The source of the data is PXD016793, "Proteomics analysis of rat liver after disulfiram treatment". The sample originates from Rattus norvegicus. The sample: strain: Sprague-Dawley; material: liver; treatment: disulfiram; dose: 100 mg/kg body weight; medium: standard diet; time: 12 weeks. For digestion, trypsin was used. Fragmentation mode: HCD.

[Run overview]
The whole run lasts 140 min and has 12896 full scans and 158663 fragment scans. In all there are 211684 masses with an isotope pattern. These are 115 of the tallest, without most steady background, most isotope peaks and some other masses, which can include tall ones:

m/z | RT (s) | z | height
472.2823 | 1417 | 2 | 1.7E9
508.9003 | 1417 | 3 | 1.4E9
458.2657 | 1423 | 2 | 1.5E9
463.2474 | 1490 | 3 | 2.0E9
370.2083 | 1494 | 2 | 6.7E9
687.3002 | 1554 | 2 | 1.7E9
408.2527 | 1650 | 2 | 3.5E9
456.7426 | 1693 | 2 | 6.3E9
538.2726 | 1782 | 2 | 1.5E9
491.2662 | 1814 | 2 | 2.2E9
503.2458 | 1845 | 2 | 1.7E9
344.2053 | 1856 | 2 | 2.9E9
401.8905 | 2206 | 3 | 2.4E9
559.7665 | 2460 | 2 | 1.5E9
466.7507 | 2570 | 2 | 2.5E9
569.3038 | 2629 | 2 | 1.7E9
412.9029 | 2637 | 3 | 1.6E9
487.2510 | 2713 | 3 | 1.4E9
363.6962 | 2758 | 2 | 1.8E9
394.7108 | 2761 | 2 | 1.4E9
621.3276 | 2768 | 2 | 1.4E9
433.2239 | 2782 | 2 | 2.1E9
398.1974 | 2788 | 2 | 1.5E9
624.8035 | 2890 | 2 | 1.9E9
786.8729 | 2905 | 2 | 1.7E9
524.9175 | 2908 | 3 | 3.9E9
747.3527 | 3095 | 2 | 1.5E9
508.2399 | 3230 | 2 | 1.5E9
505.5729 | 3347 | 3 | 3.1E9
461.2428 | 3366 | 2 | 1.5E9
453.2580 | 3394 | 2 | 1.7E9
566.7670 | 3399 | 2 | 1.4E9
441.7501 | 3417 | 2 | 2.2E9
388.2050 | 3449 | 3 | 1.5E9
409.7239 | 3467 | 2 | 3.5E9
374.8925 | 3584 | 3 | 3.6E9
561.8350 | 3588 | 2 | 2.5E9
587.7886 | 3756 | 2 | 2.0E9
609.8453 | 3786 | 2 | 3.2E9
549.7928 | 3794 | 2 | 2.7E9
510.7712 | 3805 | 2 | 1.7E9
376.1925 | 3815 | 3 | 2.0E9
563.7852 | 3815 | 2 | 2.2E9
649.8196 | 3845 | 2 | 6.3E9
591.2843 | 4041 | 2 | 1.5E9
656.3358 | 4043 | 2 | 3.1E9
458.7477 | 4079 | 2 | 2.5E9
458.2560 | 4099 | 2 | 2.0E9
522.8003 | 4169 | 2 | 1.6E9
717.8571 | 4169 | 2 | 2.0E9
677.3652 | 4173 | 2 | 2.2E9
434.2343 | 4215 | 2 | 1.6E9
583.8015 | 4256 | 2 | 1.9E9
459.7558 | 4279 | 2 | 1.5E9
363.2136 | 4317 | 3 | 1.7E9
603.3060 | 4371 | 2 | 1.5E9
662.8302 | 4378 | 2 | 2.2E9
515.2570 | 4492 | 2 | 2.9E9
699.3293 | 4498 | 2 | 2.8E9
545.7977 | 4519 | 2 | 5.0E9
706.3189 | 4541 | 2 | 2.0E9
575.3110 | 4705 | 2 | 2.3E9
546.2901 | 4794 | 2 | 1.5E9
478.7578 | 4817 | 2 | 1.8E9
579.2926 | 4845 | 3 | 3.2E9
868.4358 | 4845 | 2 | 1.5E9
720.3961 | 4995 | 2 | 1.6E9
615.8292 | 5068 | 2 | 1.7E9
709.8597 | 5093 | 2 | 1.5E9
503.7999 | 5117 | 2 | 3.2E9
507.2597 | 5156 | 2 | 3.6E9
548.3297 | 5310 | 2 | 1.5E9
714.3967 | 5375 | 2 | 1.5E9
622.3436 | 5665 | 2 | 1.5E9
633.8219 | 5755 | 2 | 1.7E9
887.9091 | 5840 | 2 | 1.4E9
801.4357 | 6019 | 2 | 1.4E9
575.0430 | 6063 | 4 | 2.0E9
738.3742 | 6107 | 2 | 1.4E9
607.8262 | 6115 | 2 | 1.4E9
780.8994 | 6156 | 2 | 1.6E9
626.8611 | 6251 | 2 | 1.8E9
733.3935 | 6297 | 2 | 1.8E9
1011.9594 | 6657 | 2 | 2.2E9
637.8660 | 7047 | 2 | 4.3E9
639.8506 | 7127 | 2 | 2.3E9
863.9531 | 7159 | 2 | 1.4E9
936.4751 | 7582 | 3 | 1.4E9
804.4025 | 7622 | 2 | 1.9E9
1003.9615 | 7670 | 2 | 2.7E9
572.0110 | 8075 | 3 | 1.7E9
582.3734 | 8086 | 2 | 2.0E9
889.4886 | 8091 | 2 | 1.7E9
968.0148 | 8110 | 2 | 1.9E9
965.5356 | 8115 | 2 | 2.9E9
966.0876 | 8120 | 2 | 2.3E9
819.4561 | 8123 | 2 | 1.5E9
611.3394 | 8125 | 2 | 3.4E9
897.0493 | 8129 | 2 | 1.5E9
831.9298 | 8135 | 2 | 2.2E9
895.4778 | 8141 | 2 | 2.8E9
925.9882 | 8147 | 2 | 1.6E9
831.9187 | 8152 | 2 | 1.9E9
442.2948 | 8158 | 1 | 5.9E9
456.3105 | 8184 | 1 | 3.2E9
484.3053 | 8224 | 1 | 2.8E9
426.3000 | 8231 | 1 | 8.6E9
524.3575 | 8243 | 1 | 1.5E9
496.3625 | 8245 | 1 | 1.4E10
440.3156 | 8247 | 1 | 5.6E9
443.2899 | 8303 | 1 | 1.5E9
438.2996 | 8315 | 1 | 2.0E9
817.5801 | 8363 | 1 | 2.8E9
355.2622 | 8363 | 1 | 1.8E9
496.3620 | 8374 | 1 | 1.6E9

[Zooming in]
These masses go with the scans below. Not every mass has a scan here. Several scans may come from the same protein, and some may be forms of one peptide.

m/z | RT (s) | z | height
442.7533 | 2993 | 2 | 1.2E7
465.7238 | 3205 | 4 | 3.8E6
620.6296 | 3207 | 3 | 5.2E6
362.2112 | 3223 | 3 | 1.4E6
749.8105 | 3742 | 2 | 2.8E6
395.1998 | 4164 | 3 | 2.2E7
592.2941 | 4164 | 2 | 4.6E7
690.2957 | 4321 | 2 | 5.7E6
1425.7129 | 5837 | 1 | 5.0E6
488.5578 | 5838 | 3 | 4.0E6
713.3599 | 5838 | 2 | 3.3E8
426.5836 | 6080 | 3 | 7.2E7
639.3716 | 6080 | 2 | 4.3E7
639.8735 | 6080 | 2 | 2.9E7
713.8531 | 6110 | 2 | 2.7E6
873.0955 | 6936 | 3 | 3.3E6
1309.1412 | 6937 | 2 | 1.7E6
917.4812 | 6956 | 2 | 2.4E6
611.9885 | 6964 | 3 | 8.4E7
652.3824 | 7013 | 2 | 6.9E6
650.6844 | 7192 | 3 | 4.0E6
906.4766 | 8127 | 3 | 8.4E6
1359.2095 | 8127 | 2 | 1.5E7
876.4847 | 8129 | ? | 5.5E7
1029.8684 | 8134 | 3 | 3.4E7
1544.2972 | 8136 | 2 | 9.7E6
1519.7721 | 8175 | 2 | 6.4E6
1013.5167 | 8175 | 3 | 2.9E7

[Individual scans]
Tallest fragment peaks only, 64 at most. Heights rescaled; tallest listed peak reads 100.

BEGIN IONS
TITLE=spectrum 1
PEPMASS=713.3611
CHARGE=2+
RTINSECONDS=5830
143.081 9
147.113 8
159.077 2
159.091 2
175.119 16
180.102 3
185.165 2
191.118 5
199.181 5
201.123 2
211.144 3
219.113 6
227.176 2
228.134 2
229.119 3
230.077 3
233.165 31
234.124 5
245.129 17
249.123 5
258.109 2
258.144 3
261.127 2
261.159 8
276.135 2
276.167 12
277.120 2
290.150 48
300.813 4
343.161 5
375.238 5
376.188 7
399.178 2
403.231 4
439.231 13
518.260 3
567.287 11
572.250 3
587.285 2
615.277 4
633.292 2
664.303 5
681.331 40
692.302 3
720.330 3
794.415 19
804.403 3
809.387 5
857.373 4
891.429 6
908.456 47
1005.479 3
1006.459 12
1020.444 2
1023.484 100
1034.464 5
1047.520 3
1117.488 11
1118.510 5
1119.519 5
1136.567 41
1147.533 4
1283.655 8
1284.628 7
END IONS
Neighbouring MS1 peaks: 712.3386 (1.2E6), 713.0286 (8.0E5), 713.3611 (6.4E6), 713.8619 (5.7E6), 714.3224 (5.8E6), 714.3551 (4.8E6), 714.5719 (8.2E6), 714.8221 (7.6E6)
Peak annotations: y1 at 175.119; y2 at 276.167; y3 at 439.231; y4 at 567.287; y5 at 681.331; y6 at 794.415; y7 at 908.456; y8 at 1023.484; y9 at 1136.567; b2 at 143.081; b3 at 290.150; b4 at 403.231; b5 at 518.260; y5-NH3 at 664.303; y7-NH3 at 891.429; y8-H2O at 1005.479; y8-NH3 at 1006.459; b6-NH3 at 615.277; a4 at 375.238; int(AF-CO) at 191.118; int(ID-CO) at 201.123; int(AF) at 219.113; int(NL) at 228.134; int(ID) at 229.119; int(DN) at 230.077; int(FI-CO) at 233.165; int(FI) at 261.159; int(IDN) at 343.161; int(FID) at 376.188
Suggested sequence: AAFIDNLNQYTR
Chance of being right: 99%
From: Kynurenine--oxoglutarate transaminase 3 (Kyat3, Q58FK9)

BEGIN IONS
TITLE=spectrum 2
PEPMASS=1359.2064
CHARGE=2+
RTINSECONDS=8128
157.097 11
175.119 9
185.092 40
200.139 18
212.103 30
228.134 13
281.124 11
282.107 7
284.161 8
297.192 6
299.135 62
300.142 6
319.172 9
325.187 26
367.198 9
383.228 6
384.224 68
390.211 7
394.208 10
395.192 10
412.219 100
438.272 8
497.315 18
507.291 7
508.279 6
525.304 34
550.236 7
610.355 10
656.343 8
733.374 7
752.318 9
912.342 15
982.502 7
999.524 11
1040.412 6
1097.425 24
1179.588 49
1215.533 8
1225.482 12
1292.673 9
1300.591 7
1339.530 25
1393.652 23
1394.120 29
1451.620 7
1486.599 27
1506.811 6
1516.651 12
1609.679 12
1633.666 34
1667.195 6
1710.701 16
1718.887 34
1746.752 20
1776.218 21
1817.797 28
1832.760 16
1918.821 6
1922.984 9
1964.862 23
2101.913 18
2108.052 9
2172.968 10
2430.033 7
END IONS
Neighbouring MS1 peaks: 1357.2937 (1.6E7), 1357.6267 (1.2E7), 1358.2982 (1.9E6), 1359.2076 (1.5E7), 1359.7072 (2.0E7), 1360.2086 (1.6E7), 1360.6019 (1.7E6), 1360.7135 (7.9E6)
Peak annotations: y6 at 733.374; y10 at 1179.588; y11 at 1292.673; y13 at 1506.811; y15 at 1718.887; y17 at 1922.984; y19 at 2108.052; b2 at 185.092; b3 at 284.161; b4 at 383.228; b6 at 610.355; b10 at 999.524; b10-NH3 at 982.502; a2 at 157.097
Suggested sequence: PSVVNLGQGFPDITLPSYVQEELSK
Chance of being right: 90%
From: Kynurenine--oxoglutarate transaminase 3 (Kyat3, Q58FK9)

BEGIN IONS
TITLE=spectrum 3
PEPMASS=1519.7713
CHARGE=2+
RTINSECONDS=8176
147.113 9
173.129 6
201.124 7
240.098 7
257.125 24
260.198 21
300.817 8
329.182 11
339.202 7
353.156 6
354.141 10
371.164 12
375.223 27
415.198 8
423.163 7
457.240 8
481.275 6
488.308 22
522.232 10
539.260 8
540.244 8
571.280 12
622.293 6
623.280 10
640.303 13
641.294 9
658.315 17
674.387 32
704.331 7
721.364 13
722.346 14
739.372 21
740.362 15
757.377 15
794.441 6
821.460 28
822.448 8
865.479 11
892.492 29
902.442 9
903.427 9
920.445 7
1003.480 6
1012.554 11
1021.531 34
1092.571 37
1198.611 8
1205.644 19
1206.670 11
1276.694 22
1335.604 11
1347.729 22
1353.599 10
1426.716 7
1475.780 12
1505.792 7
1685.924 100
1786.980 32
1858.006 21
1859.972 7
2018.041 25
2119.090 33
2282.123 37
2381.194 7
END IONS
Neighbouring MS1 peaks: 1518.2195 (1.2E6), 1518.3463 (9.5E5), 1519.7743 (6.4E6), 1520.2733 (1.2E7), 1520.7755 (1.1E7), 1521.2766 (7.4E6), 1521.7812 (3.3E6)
Peak annotations: y1 at 147.113; y2 at 260.198; y3 at 375.223; y4 at 488.308; y5 at 674.387; y6 at 821.460; y7 at 892.492; y8 at 1021.531; y9 at 1092.571; y10 at 1205.644; y11 at 1276.694; y12 at 1347.729; y13 at 1475.780; y15 at 1685.924; y16 at 1786.980; y17 at 1858.006; y19 at 2119.090; y20 at 2282.123; y21 at 2381.194; b2 at 201.124; b3 at 329.182; b4 at 457.240; b5 at 571.280; b6 at 658.315; b7 at 757.377; b8 at 920.445; b12 at 1353.599; b6-H2O at 640.303; b6-NH3 at 641.294; b7-H2O at 739.372; b7-NH3 at 740.362; b8-H2O at 902.442; b8-NH3 at 903.427; b9-H2O at 1003.480; b12-H2O at 1335.604; a2 at 173.129; int(QQ) at 257.125; int(PLQ) at 339.202; int(QQN) at 371.164; int(WID) at 415.198; int(PLQAA) at 481.275
Suggested sequence: TVQQNSVYTC(cam)ATPLQAALAEAFWIDIK
Chance of being right: 99%
From: a variant or close relative of Kynurenine--oxoglutarate transaminase 3 (Kyat3, Q58FK9)

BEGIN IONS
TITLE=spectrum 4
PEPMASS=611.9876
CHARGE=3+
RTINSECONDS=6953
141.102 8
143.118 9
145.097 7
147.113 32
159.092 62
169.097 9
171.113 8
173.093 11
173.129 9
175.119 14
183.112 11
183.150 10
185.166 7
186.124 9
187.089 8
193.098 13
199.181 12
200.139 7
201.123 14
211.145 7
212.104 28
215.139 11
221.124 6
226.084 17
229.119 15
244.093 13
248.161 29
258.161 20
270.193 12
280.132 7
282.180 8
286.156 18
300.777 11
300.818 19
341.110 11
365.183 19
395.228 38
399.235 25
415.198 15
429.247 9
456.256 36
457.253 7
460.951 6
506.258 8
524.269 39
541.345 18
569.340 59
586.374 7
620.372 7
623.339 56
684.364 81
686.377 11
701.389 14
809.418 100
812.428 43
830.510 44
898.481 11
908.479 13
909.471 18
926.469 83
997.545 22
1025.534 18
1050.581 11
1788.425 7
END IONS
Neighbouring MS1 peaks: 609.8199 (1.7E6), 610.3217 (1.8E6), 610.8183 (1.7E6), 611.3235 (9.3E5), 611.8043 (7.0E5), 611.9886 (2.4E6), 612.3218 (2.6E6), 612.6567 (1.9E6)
Peak annotations: y1 at 147.113; y2 at 248.161; y3 at 395.228; y4 at 524.269; y5 at 623.339; y6 at 809.418; y7 at 908.479; b2 at 270.193; b3 at 399.235; b4 at 456.256; b5 at 569.340; b6 at 684.364; b7 at 812.428; b8 at 926.469; b9 at 1025.534; y4-H2O at 506.258; a5 at 541.345; a9 at 997.545; int(GL-CO) at 143.118; int(GL) at 171.113; int(LD-CO) at 201.123; int(LD) at 229.119; int(DQ) at 244.093; int(VW-CO) at 258.161; int(VW) at 286.156; int(WVE) at 415.198; immonium W at 159.092
Suggested sequence: RIEGLDQNVWVEFTK
Chance of being right: 99%
From: Kynurenine--oxoglutarate transaminase 3 (Kyat3, Q58FK9)

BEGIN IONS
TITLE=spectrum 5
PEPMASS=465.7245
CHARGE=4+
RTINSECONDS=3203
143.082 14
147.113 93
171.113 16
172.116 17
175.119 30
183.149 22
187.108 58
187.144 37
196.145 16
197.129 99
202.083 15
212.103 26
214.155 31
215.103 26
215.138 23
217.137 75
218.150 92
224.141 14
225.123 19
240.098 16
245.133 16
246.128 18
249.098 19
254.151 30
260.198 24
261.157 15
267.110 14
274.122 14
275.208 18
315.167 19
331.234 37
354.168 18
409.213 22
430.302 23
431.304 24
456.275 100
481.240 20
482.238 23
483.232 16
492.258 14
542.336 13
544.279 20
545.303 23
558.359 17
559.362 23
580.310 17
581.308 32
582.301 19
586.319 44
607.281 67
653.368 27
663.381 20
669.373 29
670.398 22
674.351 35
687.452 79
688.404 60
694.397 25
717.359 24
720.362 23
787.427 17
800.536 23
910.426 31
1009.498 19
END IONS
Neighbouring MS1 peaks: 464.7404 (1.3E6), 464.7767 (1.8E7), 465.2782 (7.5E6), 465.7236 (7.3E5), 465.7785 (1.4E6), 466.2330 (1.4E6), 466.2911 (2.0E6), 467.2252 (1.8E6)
Peak annotations: y1 at 147.113; y2 at 275.208; y6 at 669.373; b2 at 202.083; b3 at 315.167; y3-NH3²⁺ at 187.108; y5-NH3 at 581.308
Suggested sequence: NSLC(cam)IENSC(cam)IAAHDKK
Chance of being right: 90%
From: Transforming growth factor-beta-induced protein ig-h3 (Tgfbi, D4A8G5)

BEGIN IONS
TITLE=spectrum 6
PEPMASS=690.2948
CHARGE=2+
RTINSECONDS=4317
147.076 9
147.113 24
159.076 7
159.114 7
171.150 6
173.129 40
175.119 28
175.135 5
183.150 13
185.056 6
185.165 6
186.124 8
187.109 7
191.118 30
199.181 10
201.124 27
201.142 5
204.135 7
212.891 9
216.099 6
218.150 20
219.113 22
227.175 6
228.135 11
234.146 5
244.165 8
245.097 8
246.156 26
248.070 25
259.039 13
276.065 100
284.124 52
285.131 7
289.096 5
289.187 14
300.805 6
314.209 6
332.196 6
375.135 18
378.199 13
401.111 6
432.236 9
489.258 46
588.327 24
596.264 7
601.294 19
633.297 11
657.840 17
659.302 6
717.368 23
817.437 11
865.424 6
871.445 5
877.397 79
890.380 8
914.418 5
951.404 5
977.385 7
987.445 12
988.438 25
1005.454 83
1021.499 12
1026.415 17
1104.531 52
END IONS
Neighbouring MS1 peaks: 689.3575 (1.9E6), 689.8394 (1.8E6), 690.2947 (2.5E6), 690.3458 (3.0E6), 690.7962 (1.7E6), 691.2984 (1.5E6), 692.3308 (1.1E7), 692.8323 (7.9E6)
Peak annotations: y1 at 175.119; y2 at 246.156; y3 at 432.236; y4 at 489.258; y5 at 588.327; y6 at 717.368; y7 at 877.397; y8 at 1005.454; y9 at 1104.531; b2 at 276.065; b3 at 375.135; y8-H2O at 987.445; y8-NH3 at 988.438; a2 at 248.070; int(VQ) at 228.135; int(QC(cam)) at 289.096
Suggested sequence: DC(cam)VQC(cam)EVGWAR
Chance of being right: 99%
From: Protein disulfide isomerase Creld2 (Creld2, Q4G063)

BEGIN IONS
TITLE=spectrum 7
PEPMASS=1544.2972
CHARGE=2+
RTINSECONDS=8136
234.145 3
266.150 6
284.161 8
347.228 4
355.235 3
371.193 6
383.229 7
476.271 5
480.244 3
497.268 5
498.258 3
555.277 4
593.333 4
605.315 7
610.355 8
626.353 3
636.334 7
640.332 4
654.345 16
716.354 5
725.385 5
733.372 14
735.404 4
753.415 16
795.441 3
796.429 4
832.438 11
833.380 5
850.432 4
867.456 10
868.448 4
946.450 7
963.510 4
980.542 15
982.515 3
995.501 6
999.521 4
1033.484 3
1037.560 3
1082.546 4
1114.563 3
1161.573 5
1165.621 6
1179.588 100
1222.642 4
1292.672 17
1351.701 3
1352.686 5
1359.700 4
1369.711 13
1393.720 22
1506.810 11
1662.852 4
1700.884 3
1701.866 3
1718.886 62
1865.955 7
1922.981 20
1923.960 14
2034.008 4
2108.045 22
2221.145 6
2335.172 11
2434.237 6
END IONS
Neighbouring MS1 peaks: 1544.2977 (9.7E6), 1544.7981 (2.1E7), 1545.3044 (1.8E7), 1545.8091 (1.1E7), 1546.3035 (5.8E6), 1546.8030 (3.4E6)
Against scan 2, this peptide measures about 370.18 Da heavier. Shared peaks include that scan's y6, y10, y11, y13, y15, y17 and y19. Shifted by that mass: that scan's b2 to 555.277 (b6 here), b3 to 654.345 (b7 here), b4 to 753.415 (b8 here), b6 to 980.542 (b10 here), b10 to 1369.711 (b14 here).
Peak annotations: y2 at 234.145; y3 at 347.228; y4 at 476.271; y5 at 605.315; y6 at 733.372; y7 at 832.438; y8 at 995.501; y9 at 1082.546; y10 at 1179.588; y11 at 1292.672; y12 at 1393.720; y13 at 1506.810; y15 at 1718.886; y16 at 1865.955; y17 at 1922.981; y19 at 2108.045; y20 at 2221.145; y21 at 2335.172; y22 at 2434.237; b4 at 371.193; b6 at 555.277; b7 at 654.345; b8 at 753.415; b9 at 867.456; b10 at 980.542; b11 at 1037.560; b12 at 1165.621; b13 at 1222.642; b14 at 1369.711; y10-H2O at 1161.573; y15-H2O at 1700.884; y15-NH3 at 1701.866; y18-NH3 at 2034.008; b7-H2O at 636.334; b8-H2O at 735.404; b9-NH3 at 850.432; b10-NH3 at 963.510; b14-H2O at 1351.701; b14-NH3 at 1352.686; a7 at 626.353; int(PSV-H2O) at 266.150; int(PSV) at 284.161; int(PSVV) at 383.229; int(PSVVN) at 497.268; int(PSVVNL) at 610.355
Suggested sequence: LAADPSVVNLGQGFPDITLPSYVQEELSK
Chance of being right: 99%
From: Kynurenine--oxoglutarate transaminase 3 (Kyat3, Q58FK9)

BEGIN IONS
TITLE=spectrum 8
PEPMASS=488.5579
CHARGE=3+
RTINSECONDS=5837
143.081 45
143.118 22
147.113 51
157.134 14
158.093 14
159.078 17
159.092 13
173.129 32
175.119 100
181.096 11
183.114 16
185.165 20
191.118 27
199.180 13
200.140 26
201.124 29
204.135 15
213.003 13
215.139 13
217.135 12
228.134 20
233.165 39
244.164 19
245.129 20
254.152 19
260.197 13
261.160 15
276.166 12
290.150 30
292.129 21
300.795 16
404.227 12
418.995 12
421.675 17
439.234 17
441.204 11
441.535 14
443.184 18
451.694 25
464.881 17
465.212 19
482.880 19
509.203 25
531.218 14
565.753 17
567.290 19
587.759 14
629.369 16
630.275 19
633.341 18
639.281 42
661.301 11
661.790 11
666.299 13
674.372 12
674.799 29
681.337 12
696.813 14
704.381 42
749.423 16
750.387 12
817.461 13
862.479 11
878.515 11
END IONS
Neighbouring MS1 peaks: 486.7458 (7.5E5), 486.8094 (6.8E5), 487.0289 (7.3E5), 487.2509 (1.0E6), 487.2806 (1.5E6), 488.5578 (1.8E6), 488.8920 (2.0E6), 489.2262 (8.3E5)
Against scan 1, the neutral mass is about 37.94 Da heavier. Recurring here: that scan's b2, b3, y1, y2, y3, y4 and y5.
Peak annotations: y1 at 175.119; y2 at 276.166; y3 at 439.234; y4 at 567.290; y5 at 681.337; y8²⁺ at 531.218; y9²⁺ at 587.759; y10²⁺ at 661.301; y11²⁺ at 696.813; y11³⁺ at 464.881; b2 at 143.081; b3 at 290.150; y1-NH3 at 158.093; prec-NH3³⁺ at 482.880; y11³⁺ iso1 at 465.212
Suggested sequence: AAFIDNLNQYTR and a calcium ion in place of two protons (+37.947 Da), position not fixed by the fragments
Chance of being right: 90%
From: Kynurenine--oxoglutarate transaminase 3 (Kyat3, Q58FK9)

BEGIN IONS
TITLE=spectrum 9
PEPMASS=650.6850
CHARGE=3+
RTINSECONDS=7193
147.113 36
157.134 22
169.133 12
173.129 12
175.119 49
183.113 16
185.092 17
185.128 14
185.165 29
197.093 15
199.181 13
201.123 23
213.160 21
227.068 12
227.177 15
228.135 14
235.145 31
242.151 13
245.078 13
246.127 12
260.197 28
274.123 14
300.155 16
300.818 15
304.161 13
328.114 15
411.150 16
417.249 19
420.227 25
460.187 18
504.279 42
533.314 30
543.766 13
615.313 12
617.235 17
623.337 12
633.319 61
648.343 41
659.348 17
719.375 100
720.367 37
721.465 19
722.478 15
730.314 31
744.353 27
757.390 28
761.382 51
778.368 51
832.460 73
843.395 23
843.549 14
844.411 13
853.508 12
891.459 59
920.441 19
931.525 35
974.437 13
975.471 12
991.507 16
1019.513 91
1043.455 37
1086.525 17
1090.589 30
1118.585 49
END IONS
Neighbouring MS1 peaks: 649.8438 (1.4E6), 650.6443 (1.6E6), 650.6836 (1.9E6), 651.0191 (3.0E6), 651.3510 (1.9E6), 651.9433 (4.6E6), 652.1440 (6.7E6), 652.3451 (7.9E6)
Peak annotations: y1 at 147.113; y2 at 260.197; y3 at 420.227; y4 at 533.314; y5 at 648.343; y6 at 719.375; y7 at 832.460; y8 at 931.525; b6 at 778.368; b7 at 891.459; b8 at 1019.513; b9 at 1118.585; b13-NH3²⁺ at 757.390; a2 at 235.145; a9 at 1090.589; int(IA-CO) at 157.134; int(IA) at 185.128; int(VI-CO) at 185.165; int(VI) at 213.160; int(QV) at 228.135; int(LQ) at 242.151; int(LC(cam)-CO) at 246.127; int(LC(cam)) at 274.123; int(IAD) at 300.155; int(ADLC(cam)) at 460.187
Suggested sequence: VYTREELQVIADLC(cam)IK
Chance of being right: 98%
From: Kynurenine--oxoglutarate transaminase 3 (Kyat3, Q58FK9)

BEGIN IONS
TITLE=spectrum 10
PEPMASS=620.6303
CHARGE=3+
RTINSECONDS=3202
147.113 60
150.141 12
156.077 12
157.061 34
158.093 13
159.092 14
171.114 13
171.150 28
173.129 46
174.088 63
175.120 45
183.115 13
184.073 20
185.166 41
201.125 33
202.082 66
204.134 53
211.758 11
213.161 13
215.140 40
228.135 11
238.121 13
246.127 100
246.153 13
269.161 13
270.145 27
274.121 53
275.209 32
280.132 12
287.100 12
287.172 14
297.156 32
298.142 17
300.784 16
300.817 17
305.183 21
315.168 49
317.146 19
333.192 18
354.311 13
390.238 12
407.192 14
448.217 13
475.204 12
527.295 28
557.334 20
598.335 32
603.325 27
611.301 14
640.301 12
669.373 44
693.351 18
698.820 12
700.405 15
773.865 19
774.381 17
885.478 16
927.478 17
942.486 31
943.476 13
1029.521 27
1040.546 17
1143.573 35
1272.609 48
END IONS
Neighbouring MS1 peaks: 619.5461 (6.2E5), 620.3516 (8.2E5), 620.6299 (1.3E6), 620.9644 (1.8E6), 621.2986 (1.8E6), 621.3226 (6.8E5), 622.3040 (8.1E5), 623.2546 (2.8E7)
The same neutral mass as scan 5, at another charge and at about the same time. Recurring here: that scan's b2, b3, y1, y2 and y6.
Peak annotations: y1 at 147.113; y2 at 275.209; y3 at 390.238; y4 at 527.295; y5 at 598.335; y6 at 669.373; y8 at 942.486; y9 at 1029.521; y10 at 1143.573; y11 at 1272.609; y12²⁺ at 693.351; b2 at 202.082; b3 at 315.168; b4 at 475.204; b2-H2O at 184.073; b3-H2O at 297.156; b3-NH3 at 298.142; a2 at 174.088; a3 at 287.172
Suggested sequence: NSLC(cam)IENSC(cam)IAAHDKK
Chance of being right: 99%
From: Transforming growth factor-beta-induced protein ig-h3 (Tgfbi, D4A8G5)

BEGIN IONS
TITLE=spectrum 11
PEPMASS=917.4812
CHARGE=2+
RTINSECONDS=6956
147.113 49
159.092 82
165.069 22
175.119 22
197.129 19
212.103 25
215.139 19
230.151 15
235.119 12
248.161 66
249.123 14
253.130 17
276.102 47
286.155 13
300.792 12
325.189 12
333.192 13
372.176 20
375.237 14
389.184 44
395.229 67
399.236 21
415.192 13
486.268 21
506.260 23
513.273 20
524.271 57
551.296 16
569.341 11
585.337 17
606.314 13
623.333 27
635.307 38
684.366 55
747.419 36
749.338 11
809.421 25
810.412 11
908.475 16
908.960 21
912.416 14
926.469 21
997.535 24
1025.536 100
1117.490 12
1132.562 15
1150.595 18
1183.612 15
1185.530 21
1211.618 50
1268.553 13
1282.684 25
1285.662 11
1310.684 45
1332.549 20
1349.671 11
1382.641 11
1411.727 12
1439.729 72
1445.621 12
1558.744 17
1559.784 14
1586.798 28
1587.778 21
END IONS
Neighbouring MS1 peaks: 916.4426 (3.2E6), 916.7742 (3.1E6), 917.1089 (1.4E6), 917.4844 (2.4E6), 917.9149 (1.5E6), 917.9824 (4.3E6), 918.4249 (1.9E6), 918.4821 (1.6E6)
The same neutral mass as scan 4, at another charge and at about the same time. The peaks in common include that scan's b6, b8, b9, y1, y2, y3, y4 and y6.
Peak annotations: y1 at 147.113; y2 at 248.161; y3 at 395.229; y4 at 524.271; y6 at 809.421; y9 at 1150.595; b3 at 399.236; b5 at 569.341; b6 at 684.366; b8 at 926.469; b9 at 1025.536; b9²⁺ at 513.273; b10 at 1211.618; b10²⁺ at 606.314; b11 at 1310.684; b12 at 1439.729; b13 at 1586.798; y2-H2O at 230.151; y4-H2O at 506.260; a11 at 1282.684; a12 at 1411.727; prec-NH3²⁺ at 908.960; int(FT) at 249.123; int(VW) at 286.155; immonium W at 159.092
Suggested sequence: RIEGLDQNVWVEFTK
Chance of being right: 99%
From: Kynurenine--oxoglutarate transaminase 3 (Kyat3, Q58FK9)

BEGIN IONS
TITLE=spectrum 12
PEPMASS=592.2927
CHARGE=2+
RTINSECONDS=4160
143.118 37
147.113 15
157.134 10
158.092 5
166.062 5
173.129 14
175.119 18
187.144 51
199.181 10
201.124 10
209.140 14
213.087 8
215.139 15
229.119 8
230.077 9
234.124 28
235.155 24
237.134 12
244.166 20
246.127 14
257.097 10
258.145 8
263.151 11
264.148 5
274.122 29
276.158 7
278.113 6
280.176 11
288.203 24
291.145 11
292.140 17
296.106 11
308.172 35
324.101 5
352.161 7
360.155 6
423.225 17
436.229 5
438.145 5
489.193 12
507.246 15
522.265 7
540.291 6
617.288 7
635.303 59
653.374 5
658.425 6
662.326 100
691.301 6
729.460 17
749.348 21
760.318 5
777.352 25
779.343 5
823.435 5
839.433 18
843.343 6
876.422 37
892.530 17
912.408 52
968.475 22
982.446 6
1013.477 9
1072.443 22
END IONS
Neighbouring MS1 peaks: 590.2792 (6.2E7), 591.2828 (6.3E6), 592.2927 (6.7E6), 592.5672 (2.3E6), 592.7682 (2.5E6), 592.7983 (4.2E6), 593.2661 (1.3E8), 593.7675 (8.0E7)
Peak annotations: y1 at 175.119; y2 at 288.203; y5 at 662.326; y6 at 749.348; b2 at 215.139; b5 at 522.265; y1-NH3 at 158.092; a2 at 187.144
Suggested sequence: TLYGSVC(cam)DLR
Chance of being right: 95%
From: Tandem C2 domains nuclear protein (Tc2n, Q5M7U8)
Apparently also in the isolation window: LC(cam)YNPDFEK (2+, m/z 593.27): y1 at 147.113; b2 at 274.122; y2 at 276.158; y3 at 423.225; y5 at 635.303; y7 at 912.408; y8 at 1072.443

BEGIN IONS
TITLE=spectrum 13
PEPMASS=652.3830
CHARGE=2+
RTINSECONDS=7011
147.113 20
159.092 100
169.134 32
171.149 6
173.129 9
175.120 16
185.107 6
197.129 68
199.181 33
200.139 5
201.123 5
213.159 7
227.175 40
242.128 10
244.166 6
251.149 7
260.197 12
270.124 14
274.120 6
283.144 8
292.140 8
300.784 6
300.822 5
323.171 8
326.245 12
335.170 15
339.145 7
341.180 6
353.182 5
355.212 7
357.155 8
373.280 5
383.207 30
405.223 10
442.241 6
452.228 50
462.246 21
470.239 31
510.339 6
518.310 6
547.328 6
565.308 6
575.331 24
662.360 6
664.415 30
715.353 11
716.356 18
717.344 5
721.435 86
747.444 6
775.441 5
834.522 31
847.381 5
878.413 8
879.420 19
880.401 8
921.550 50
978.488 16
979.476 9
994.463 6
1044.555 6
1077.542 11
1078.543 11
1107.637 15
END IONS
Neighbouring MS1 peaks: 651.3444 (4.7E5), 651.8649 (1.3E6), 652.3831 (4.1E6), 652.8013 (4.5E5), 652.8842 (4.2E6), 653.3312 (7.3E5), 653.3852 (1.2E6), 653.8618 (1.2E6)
Peak annotations: y1 at 147.113; y2 at 260.197; y3 at 373.280; y4 at 510.339; y6 at 664.415; y7 at 721.435; y8 at 834.522; y9 at 921.550; y10 at 1107.637; b2 at 197.129; b3 at 383.207; b4 at 470.239; b10 at 1044.555; b4-H2O at 452.228; b5-H2O at 565.308; a2 at 169.134; a3 at 355.212; int(SI-CO) at 173.129; int(LI-CO) at 199.181; int(SI) at 201.123; int(LI) at 227.175; int(HL) at 251.149; int(WS) at 274.120; int(PGH) at 292.140; int(PGHL) at 405.223; int(PGHLI) at 518.310; immonium W at 159.092
Suggested sequence: (+26)-LGWSIGPGHLIK
Chance of being right: 90%
From: Kynurenine--oxoglutarate transaminase 3 (Kyat3, Q58FK9)

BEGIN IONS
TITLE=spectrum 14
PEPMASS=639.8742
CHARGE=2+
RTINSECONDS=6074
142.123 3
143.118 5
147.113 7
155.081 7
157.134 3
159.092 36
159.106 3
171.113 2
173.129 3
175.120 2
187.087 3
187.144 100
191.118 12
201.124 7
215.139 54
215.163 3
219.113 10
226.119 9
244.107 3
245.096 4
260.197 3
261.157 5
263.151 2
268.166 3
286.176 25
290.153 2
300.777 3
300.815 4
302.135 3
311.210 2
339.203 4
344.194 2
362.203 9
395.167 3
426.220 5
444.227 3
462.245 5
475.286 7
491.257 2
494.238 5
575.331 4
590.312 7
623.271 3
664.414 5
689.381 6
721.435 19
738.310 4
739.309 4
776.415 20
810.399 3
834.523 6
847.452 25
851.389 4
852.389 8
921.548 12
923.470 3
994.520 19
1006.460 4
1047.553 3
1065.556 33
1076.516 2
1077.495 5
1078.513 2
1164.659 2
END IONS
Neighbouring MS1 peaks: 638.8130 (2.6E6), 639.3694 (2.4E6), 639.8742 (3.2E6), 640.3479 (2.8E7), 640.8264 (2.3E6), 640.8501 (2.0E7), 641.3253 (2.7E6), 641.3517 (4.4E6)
Peak annotations: y1 at 147.113; y2 at 260.197; y6 at 664.414; y7 at 721.435; y8 at 834.523; y9 at 921.548; y11 at 1164.659; b2 at 171.113; b4 at 444.227; a2 at 143.118; immonium W at 159.092
Suggested sequence: LGWSIGPGHLIK selected as M+1
Chance of being right: 95%
From: Kynurenine--oxoglutarate transaminase 3 (Kyat3, Q58FK9)

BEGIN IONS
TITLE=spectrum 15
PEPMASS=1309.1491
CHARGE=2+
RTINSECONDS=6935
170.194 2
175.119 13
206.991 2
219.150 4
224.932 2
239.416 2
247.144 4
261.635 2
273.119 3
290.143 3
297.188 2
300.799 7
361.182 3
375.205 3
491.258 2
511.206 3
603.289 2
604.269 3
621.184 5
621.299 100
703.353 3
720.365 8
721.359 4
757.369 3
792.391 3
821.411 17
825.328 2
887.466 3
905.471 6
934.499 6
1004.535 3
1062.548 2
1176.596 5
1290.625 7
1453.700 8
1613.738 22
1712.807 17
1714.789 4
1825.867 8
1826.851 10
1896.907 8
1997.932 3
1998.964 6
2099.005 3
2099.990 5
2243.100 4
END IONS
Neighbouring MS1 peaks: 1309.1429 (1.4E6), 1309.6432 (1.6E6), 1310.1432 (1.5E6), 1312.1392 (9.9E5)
Peak annotations: y1 at 175.119; y2 at 290.143; y3 at 361.182; y5 at 621.299; y6 at 720.365; y7 at 821.411; y8 at 934.499; y9 at 1062.548; y10 at 1176.596; y11 at 1290.625; y12 at 1453.700; y13 at 1613.738; y14 at 1712.807; y15 at 1825.867; y16 at 1896.907; y18 at 2099.005; y20 at 2243.100; b2 at 247.144; b3 at 375.205; b7 at 721.359; b8 at 792.391; b9 at 905.471; b10 at 1004.535; y2-NH3 at 273.119; y5-NH3 at 604.269; b6-NH3 at 603.289; b7-H2O at 703.353; b9-H2O at 887.466; a2 at 219.150
Suggested sequence: FVQGSTTALVC(cam)YNNQITVPYADR
Chance of being right: 90%
From: Junctional adhesion molecule A (F11r, Q9JHY1)

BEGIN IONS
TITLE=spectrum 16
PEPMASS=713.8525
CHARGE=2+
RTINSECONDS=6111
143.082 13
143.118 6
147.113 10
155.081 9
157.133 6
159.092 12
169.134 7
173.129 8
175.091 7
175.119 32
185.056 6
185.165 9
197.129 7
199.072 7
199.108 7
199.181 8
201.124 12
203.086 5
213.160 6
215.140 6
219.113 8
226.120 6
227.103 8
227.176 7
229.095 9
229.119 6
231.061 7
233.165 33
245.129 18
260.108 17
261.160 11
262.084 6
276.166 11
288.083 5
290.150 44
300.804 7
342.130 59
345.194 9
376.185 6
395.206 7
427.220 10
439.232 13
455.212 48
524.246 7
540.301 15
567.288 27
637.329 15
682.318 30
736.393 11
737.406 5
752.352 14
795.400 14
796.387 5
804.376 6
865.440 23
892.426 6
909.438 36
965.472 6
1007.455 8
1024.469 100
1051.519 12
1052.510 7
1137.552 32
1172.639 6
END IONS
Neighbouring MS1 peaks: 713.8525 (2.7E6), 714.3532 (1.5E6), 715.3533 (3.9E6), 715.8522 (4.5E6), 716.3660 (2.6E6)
Compared with scan 1, the neutral mass is about 0.98 Da heavier. The peaks in common include that scan's b2, b3, y1, y2, y3 and y4. Shifted by that mass: that scan's y5 to 682.318, y6 to 795.400, y7 to 909.438, y8 to 1024.469, y9 to 1137.552.
Peak annotations: y1 at 175.119; y2 at 276.166; y3 at 439.232; y4 at 567.288; y5 at 682.318; y6 at 795.400; y7 at 909.438; y8 at 1024.469; y9 at 1137.552; b2 at 143.082; b3 at 290.150; int(FID) at 376.185
Suggested sequence: AAFIDNLN(deam)QYTR
Chance of being right: 98%
From: Kynurenine--oxoglutarate transaminase 3 (Kyat3, Q58FK9)

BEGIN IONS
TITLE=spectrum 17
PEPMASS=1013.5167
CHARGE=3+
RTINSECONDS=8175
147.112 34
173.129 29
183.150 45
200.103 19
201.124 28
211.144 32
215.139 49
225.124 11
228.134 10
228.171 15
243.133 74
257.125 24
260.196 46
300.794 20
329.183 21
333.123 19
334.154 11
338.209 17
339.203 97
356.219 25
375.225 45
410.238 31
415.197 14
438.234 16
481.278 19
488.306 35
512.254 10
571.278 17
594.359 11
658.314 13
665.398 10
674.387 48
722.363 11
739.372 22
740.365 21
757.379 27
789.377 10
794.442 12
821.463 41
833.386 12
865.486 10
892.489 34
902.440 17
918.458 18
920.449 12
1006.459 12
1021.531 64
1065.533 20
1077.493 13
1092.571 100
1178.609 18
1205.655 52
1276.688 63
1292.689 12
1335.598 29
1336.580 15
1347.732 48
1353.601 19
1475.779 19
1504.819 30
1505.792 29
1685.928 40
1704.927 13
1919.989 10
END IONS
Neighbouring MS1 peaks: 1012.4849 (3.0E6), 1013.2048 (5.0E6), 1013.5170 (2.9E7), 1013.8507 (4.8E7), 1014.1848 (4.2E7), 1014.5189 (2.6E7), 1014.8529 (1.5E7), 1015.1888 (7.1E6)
The same neutral mass as scan 3, in a different charge state and at about the same time. The peaks in common include that scan's y7, y8, y9, y10, y11, y12, y13 and y15.
Peak annotations: y1 at 147.112; y2 at 260.196; y3 at 375.225; y4 at 488.306; y5 at 674.387; y6 at 821.463; y7 at 892.489; y8 at 1021.531; y9 at 1092.571; y10 at 1205.655; y11 at 1276.688; y12 at 1347.732; y13 at 1475.779; y15 at 1685.928; b2 at 201.124; b3 at 329.183; b5 at 571.278; b6 at 658.314; b7 at 757.379; b8 at 920.449; b12 at 1353.601; y7-NH3²⁺ at 438.234; b7-H2O at 739.372; b7-NH3 at 740.365; b8-H2O at 902.440; b12-H2O at 1335.598; b12-NH3 at 1336.580; a2 at 173.129; int(PL-CO) at 183.150; int(QA) at 200.103; int(PL) at 211.144; int(VQ) at 228.134; int(QQ) at 257.125; int(TC(cam)A) at 333.123; int(FW) at 334.154; int(PLQ) at 339.203; int(PLQA) at 410.238; int(WID) at 415.197; int(PLQAA) at 481.278; int(PLQAAL) at 594.359
Suggested sequence: TVQQNSVYTC(cam)ATPLQAALAEAFWIDIK
Chance of being right: 99%
From: a variant or close relative of Kynurenine--oxoglutarate transaminase 3 (Kyat3, Q58FK9)
Apparently also in the isolation window: ELLFSVDNSISQSIGGVILFHETLYQK (3+, m/z 1013.20): b2 at 243.133; b3 at 356.219; b8 at 918.458; y8 at 1065.533; y13 at 1504.819; y15 at 1704.927

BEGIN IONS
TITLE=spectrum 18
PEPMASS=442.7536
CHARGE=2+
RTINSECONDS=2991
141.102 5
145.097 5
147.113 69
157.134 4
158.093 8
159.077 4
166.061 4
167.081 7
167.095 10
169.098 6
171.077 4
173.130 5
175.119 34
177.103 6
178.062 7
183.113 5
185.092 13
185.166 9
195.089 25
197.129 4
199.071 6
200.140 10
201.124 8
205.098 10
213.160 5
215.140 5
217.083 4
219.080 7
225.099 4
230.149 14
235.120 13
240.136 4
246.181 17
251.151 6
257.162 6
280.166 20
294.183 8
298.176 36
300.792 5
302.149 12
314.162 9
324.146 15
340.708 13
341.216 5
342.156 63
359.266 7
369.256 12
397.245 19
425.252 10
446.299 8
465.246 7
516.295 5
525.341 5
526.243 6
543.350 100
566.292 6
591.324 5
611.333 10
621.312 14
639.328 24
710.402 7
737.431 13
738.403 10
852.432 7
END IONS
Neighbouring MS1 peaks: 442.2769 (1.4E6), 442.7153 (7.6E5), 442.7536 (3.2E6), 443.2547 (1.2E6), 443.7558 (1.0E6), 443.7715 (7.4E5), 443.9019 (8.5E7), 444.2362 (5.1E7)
Peak annotations: y1 at 147.113; y2 at 246.181; y3 at 359.266; y4 at 446.299; y5 at 543.350; y6²⁺ at 340.708; y7 at 737.431; b2 at 205.098; b3 at 342.156; b5 at 526.243; b6 at 639.328; y4-NH3²⁺ at 215.140; y5-H2O at 525.341; b3-H2O at 324.146; b6-H2O at 621.312; a2 at 177.103; a3 at 314.162; a6 at 611.333; int(PS-H2O) at 167.081; int(SL-CO) at 173.130; int(SL-H2O) at 183.113; int(PS) at 185.092; int(LV-CO) at 185.166; int(GH) at 195.089; int(SL) at 201.124; int(LV) at 213.160; int(HP) at 235.120; int(PSL-H2O) at 280.166; int(PSL) at 298.176; int(PSLV) at 397.245
Suggested sequence: FGHPSLVK
Chance of being right: 99%
From: Kynurenine--oxoglutarate transaminase 3 (Kyat3, Q58FK9)

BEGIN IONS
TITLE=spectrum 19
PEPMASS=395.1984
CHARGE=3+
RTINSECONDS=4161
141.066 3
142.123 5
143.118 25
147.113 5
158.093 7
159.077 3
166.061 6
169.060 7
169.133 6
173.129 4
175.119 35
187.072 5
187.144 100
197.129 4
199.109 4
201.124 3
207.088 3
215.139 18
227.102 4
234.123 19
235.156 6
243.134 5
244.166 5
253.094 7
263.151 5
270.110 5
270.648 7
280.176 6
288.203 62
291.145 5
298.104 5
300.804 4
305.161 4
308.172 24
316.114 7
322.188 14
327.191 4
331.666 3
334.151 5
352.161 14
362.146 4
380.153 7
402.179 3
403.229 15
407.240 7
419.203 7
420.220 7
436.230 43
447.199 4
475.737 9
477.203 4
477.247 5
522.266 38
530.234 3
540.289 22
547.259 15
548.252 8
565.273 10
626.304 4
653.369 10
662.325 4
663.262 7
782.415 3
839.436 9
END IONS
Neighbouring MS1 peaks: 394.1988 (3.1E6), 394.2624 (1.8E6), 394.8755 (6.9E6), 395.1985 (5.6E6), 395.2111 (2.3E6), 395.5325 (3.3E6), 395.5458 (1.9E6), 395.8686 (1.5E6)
The same neutral mass as scan 12, at another charge and at about the same time. Recurring here: scan 12's b2, b5, y1, y2 and y5.
Peak annotations: y1 at 175.119; y2 at 288.203; y3 at 403.229; y5 at 662.325; y5²⁺ at 331.666; b2 at 215.139; b5 at 522.266; y1-NH3 at 158.093; b2-H2O at 197.129; a2 at 187.144
Suggested sequence: TLYGSVC(cam)DLR
Chance of being right: 95%
From: Tandem C2 domains nuclear protein (Tc2n, Q5M7U8)
Apparently also in the isolation window: TLEGELHDLR (3+, m/z 394.88): y4 at 540.289; y5 at 653.369; y6 at 782.415; y7 at 839.436

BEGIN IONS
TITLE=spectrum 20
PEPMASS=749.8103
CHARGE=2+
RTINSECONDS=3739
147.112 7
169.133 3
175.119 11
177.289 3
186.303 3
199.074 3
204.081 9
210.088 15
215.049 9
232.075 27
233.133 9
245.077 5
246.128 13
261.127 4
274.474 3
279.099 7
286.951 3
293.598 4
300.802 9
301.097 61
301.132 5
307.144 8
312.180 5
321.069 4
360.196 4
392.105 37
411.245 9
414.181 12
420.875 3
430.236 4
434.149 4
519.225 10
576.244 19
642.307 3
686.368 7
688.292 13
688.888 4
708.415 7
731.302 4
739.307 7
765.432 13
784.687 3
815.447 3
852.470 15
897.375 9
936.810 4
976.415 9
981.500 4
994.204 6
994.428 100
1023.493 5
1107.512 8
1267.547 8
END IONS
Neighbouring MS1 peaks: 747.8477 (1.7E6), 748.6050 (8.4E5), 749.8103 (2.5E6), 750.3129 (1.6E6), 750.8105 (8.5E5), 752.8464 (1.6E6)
Peak annotations: y1 at 147.112; y2 at 307.144; y4 at 519.225; y5 at 576.244; y6 at 739.307; y8 at 897.375; y9 at 994.428; y10 at 1107.512; y11 at 1267.547; b2 at 232.075; b3 at 392.105; y9-H2O at 976.415; a2 at 204.081; int(C(cam)C(cam)) at 321.069; int(C(cam)C(cam)L) at 434.149
Suggested sequence: AC(cam)C(cam)LPGTYGPDC(cam)K
Chance of being right: 99%
From: Protein disulfide isomerase Creld2 (Creld2, Q4G063)

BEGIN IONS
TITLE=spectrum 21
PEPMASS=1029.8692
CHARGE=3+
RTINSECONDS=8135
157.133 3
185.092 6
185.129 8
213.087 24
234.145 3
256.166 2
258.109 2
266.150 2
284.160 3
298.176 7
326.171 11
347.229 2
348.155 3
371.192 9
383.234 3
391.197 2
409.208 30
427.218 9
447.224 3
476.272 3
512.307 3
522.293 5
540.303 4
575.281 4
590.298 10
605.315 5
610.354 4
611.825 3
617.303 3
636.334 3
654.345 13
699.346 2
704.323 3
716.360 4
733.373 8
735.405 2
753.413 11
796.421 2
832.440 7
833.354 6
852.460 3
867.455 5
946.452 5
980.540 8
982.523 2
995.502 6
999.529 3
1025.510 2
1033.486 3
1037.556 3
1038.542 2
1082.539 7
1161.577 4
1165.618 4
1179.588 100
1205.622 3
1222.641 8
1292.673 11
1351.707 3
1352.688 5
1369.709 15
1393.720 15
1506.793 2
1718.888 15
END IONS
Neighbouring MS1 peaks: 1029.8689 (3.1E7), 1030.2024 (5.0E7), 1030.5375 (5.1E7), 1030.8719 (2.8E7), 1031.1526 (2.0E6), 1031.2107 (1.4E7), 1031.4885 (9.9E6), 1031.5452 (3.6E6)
The same neutral mass as scan 7, in a different charge state and at about the same time. The peaks in common include that scan's y7, y8, y9, y10, y11, y12, y13 and y15.
Peak annotations: y2 at 234.145; y3 at 347.229; y4 at 476.272; y5 at 605.315; y6 at 733.373; y7 at 832.440; y8 at 995.502; y9 at 1082.539; y10 at 1179.588; y10²⁺ at 590.298; y11 at 1292.673; y12 at 1393.720; y13 at 1506.793; y15 at 1718.888; b2 at 185.129; b3 at 256.166; b4 at 371.192; b7 at 654.345; b8 at 753.413; b9 at 867.455; b10 at 980.540; b11 at 1037.556; b12 at 1165.618; b13 at 1222.641; b14 at 1369.709; y10-H2O at 1161.577; b7-H2O at 636.334; b8-H2O at 735.405; b13-NH3 at 1205.622; b14-H2O at 1351.707; b14-NH3 at 1352.688; a2 at 157.133; int(PS) at 185.092; int(DP) at 213.087; int(QE) at 258.109; int(PSV-H2O) at 266.150; int(PSV) at 284.160; int(LPS) at 298.176; int(PDI) at 326.171; int(PSY) at 348.155; int(YVQ) at 391.197; int(PDIT) at 427.218; int(PSYV) at 447.224; int(PDITL) at 540.303; int(PSYVQ) at 575.281; int(PSVVNL) at 610.354; int(PSYVQE) at 704.323
Suggested sequence: LAADPSVVNLGQGFPDITLPSYVQEELSK
Chance of being right: 99%
From: Kynurenine--oxoglutarate transaminase 3 (Kyat3, Q58FK9)

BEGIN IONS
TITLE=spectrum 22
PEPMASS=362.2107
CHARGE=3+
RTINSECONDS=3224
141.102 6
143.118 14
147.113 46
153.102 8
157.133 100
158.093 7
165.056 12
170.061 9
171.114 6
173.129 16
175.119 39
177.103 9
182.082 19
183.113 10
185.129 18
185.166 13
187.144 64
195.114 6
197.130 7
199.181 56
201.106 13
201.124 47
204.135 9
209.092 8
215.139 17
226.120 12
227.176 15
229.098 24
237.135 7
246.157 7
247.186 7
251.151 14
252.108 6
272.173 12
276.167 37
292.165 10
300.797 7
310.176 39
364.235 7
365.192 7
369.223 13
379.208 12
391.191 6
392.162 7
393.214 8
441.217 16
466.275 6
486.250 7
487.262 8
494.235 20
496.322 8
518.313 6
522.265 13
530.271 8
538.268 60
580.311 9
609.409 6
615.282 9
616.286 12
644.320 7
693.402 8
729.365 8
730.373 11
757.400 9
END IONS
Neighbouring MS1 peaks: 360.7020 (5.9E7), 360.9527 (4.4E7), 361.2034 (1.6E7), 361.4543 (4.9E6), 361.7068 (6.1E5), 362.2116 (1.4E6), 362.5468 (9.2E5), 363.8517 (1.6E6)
Peak annotations: y1 at 147.113; y3 at 393.214; y4 at 530.271; y5 at 644.320; y6 at 757.400; y6²⁺ at 379.208; b2 at 215.139; y4-CH4SO at 466.275; y6-CH4SO at 693.402; b2-H2O at 197.130; a2 at 187.144
Suggested sequence: TLLLNHM(ox)VK
Chance of being right: 99%
From: Transforming growth factor-beta-induced protein ig-h3 (Tgfbi, D4A8G5)

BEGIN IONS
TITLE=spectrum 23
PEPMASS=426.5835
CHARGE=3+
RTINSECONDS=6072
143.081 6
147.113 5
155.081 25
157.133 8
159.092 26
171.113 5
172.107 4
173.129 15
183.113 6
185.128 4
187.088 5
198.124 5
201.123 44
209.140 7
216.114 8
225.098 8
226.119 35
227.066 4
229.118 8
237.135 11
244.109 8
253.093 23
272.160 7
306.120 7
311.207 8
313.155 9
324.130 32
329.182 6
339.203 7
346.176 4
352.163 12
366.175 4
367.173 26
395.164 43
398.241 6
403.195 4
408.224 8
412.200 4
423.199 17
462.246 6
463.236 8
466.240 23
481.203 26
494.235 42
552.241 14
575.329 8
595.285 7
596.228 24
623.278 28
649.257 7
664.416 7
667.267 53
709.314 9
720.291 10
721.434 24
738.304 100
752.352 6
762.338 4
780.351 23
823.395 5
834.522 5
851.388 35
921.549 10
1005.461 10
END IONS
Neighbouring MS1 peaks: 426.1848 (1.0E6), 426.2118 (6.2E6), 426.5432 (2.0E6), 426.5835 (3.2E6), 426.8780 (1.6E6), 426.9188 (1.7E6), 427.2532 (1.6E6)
Compared with scan 13, this peptide measures about 26.02 Da lighter. Shared peaks include scan 13's y1, y6, y7, y8 and y9.
Peak annotations: y1 at 147.113; y6 at 664.416; y7 at 721.434; y8 at 834.522; y9 at 921.549; b2 at 171.113; immonium W at 159.092
Suggested sequence: LGWSIGPGHLIK
Chance of being right: 90%
From: Kynurenine--oxoglutarate transaminase 3 (Kyat3, Q58FK9)

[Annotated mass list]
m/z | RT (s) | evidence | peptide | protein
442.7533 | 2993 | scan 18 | FGHPSLVK | Kyat3
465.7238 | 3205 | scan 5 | NSLC(cam)IENSC(cam)IAAHDKK | Tgfbi
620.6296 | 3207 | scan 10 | NSLC(cam)IENSC(cam)IAAHDKK | Tgfbi
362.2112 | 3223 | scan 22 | TLLLNHM(ox)VK | Tgfbi
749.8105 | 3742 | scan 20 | AC(cam)C(cam)LPGTYGPDC(cam)K | Creld2
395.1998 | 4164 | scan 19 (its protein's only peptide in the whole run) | TLYGSVC(cam)DLR | Tc2n (rests on one peptide)
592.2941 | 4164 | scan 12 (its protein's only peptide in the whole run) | TLYGSVC(cam)DLR | Tc2n (rests on one peptide)
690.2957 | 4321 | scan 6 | DC(cam)VQC(cam)EVGWAR | Creld2
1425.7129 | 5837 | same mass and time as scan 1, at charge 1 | AAFIDNLNQYTR | Kyat3
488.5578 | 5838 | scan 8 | AAFIDNLNQYTR, carrying a calcium ion in place of two protons (+37.947 Da) at an undetermined site | Kyat3
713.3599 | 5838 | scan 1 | AAFIDNLNQYTR | Kyat3
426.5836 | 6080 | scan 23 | LGWSIGPGHLIK | Kyat3
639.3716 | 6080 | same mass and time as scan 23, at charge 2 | LGWSIGPGHLIK | Kyat3
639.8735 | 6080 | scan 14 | LGWSIGPGHLIK selected as M+1 | Kyat3
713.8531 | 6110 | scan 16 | AAFIDNLN(deam)QYTR | Kyat3
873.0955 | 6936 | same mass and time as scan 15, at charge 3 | FVQGSTTALVC(cam)YNNQITVPYADR | F11r
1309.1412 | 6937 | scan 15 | FVQGSTTALVC(cam)YNNQITVPYADR | F11r
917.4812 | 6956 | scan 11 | RIEGLDQNVWVEFTK | Kyat3
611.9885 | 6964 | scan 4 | RIEGLDQNVWVEFTK | Kyat3
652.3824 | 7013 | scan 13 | (+26)-LGWSIGPGHLIK | Kyat3
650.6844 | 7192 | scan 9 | VYTREELQVIADLC(cam)IK | Kyat3
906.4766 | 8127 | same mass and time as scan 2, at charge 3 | PSVVNLGQGFPDITLPSYVQEELSK | Kyat3
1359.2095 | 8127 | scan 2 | PSVVNLGQGFPDITLPSYVQEELSK | Kyat3
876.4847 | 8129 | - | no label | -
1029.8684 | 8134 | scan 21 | LAADPSVVNLGQGFPDITLPSYVQEELSK | Kyat3
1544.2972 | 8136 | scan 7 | LAADPSVVNLGQGFPDITLPSYVQEELSK | Kyat3
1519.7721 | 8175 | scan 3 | TVQQNSVYTC(cam)ATPLQAALAEAFWIDIK | a variant or close relative of Kyat3
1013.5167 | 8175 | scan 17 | TVQQNSVYTC(cam)ATPLQAALAEAFWIDIK | a variant or close relative of Kyat3

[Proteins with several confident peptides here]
- Scans 1, 2, 3, 4, 7, 8, 9, 11, 13, 14, 16, 17, 18, 21 and 23: 8 peptides of Kynurenine--oxoglutarate transaminase 3 (Kyat3, Q58FK9) or of its close relatives.
- Scans 5, 10 and 22: 2 peptides of Transforming growth factor-beta-induced protein ig-h3 (Tgfbi, D4A8G5). These scans cover residues 433-441 and 470-485 of its 685 residues.
- Scans 6 and 20: 2 peptides of Protein disulfide isomerase Creld2 (Creld2, Q4G063). These scans cover residues 123-135 and 210-220 of its 349 residues.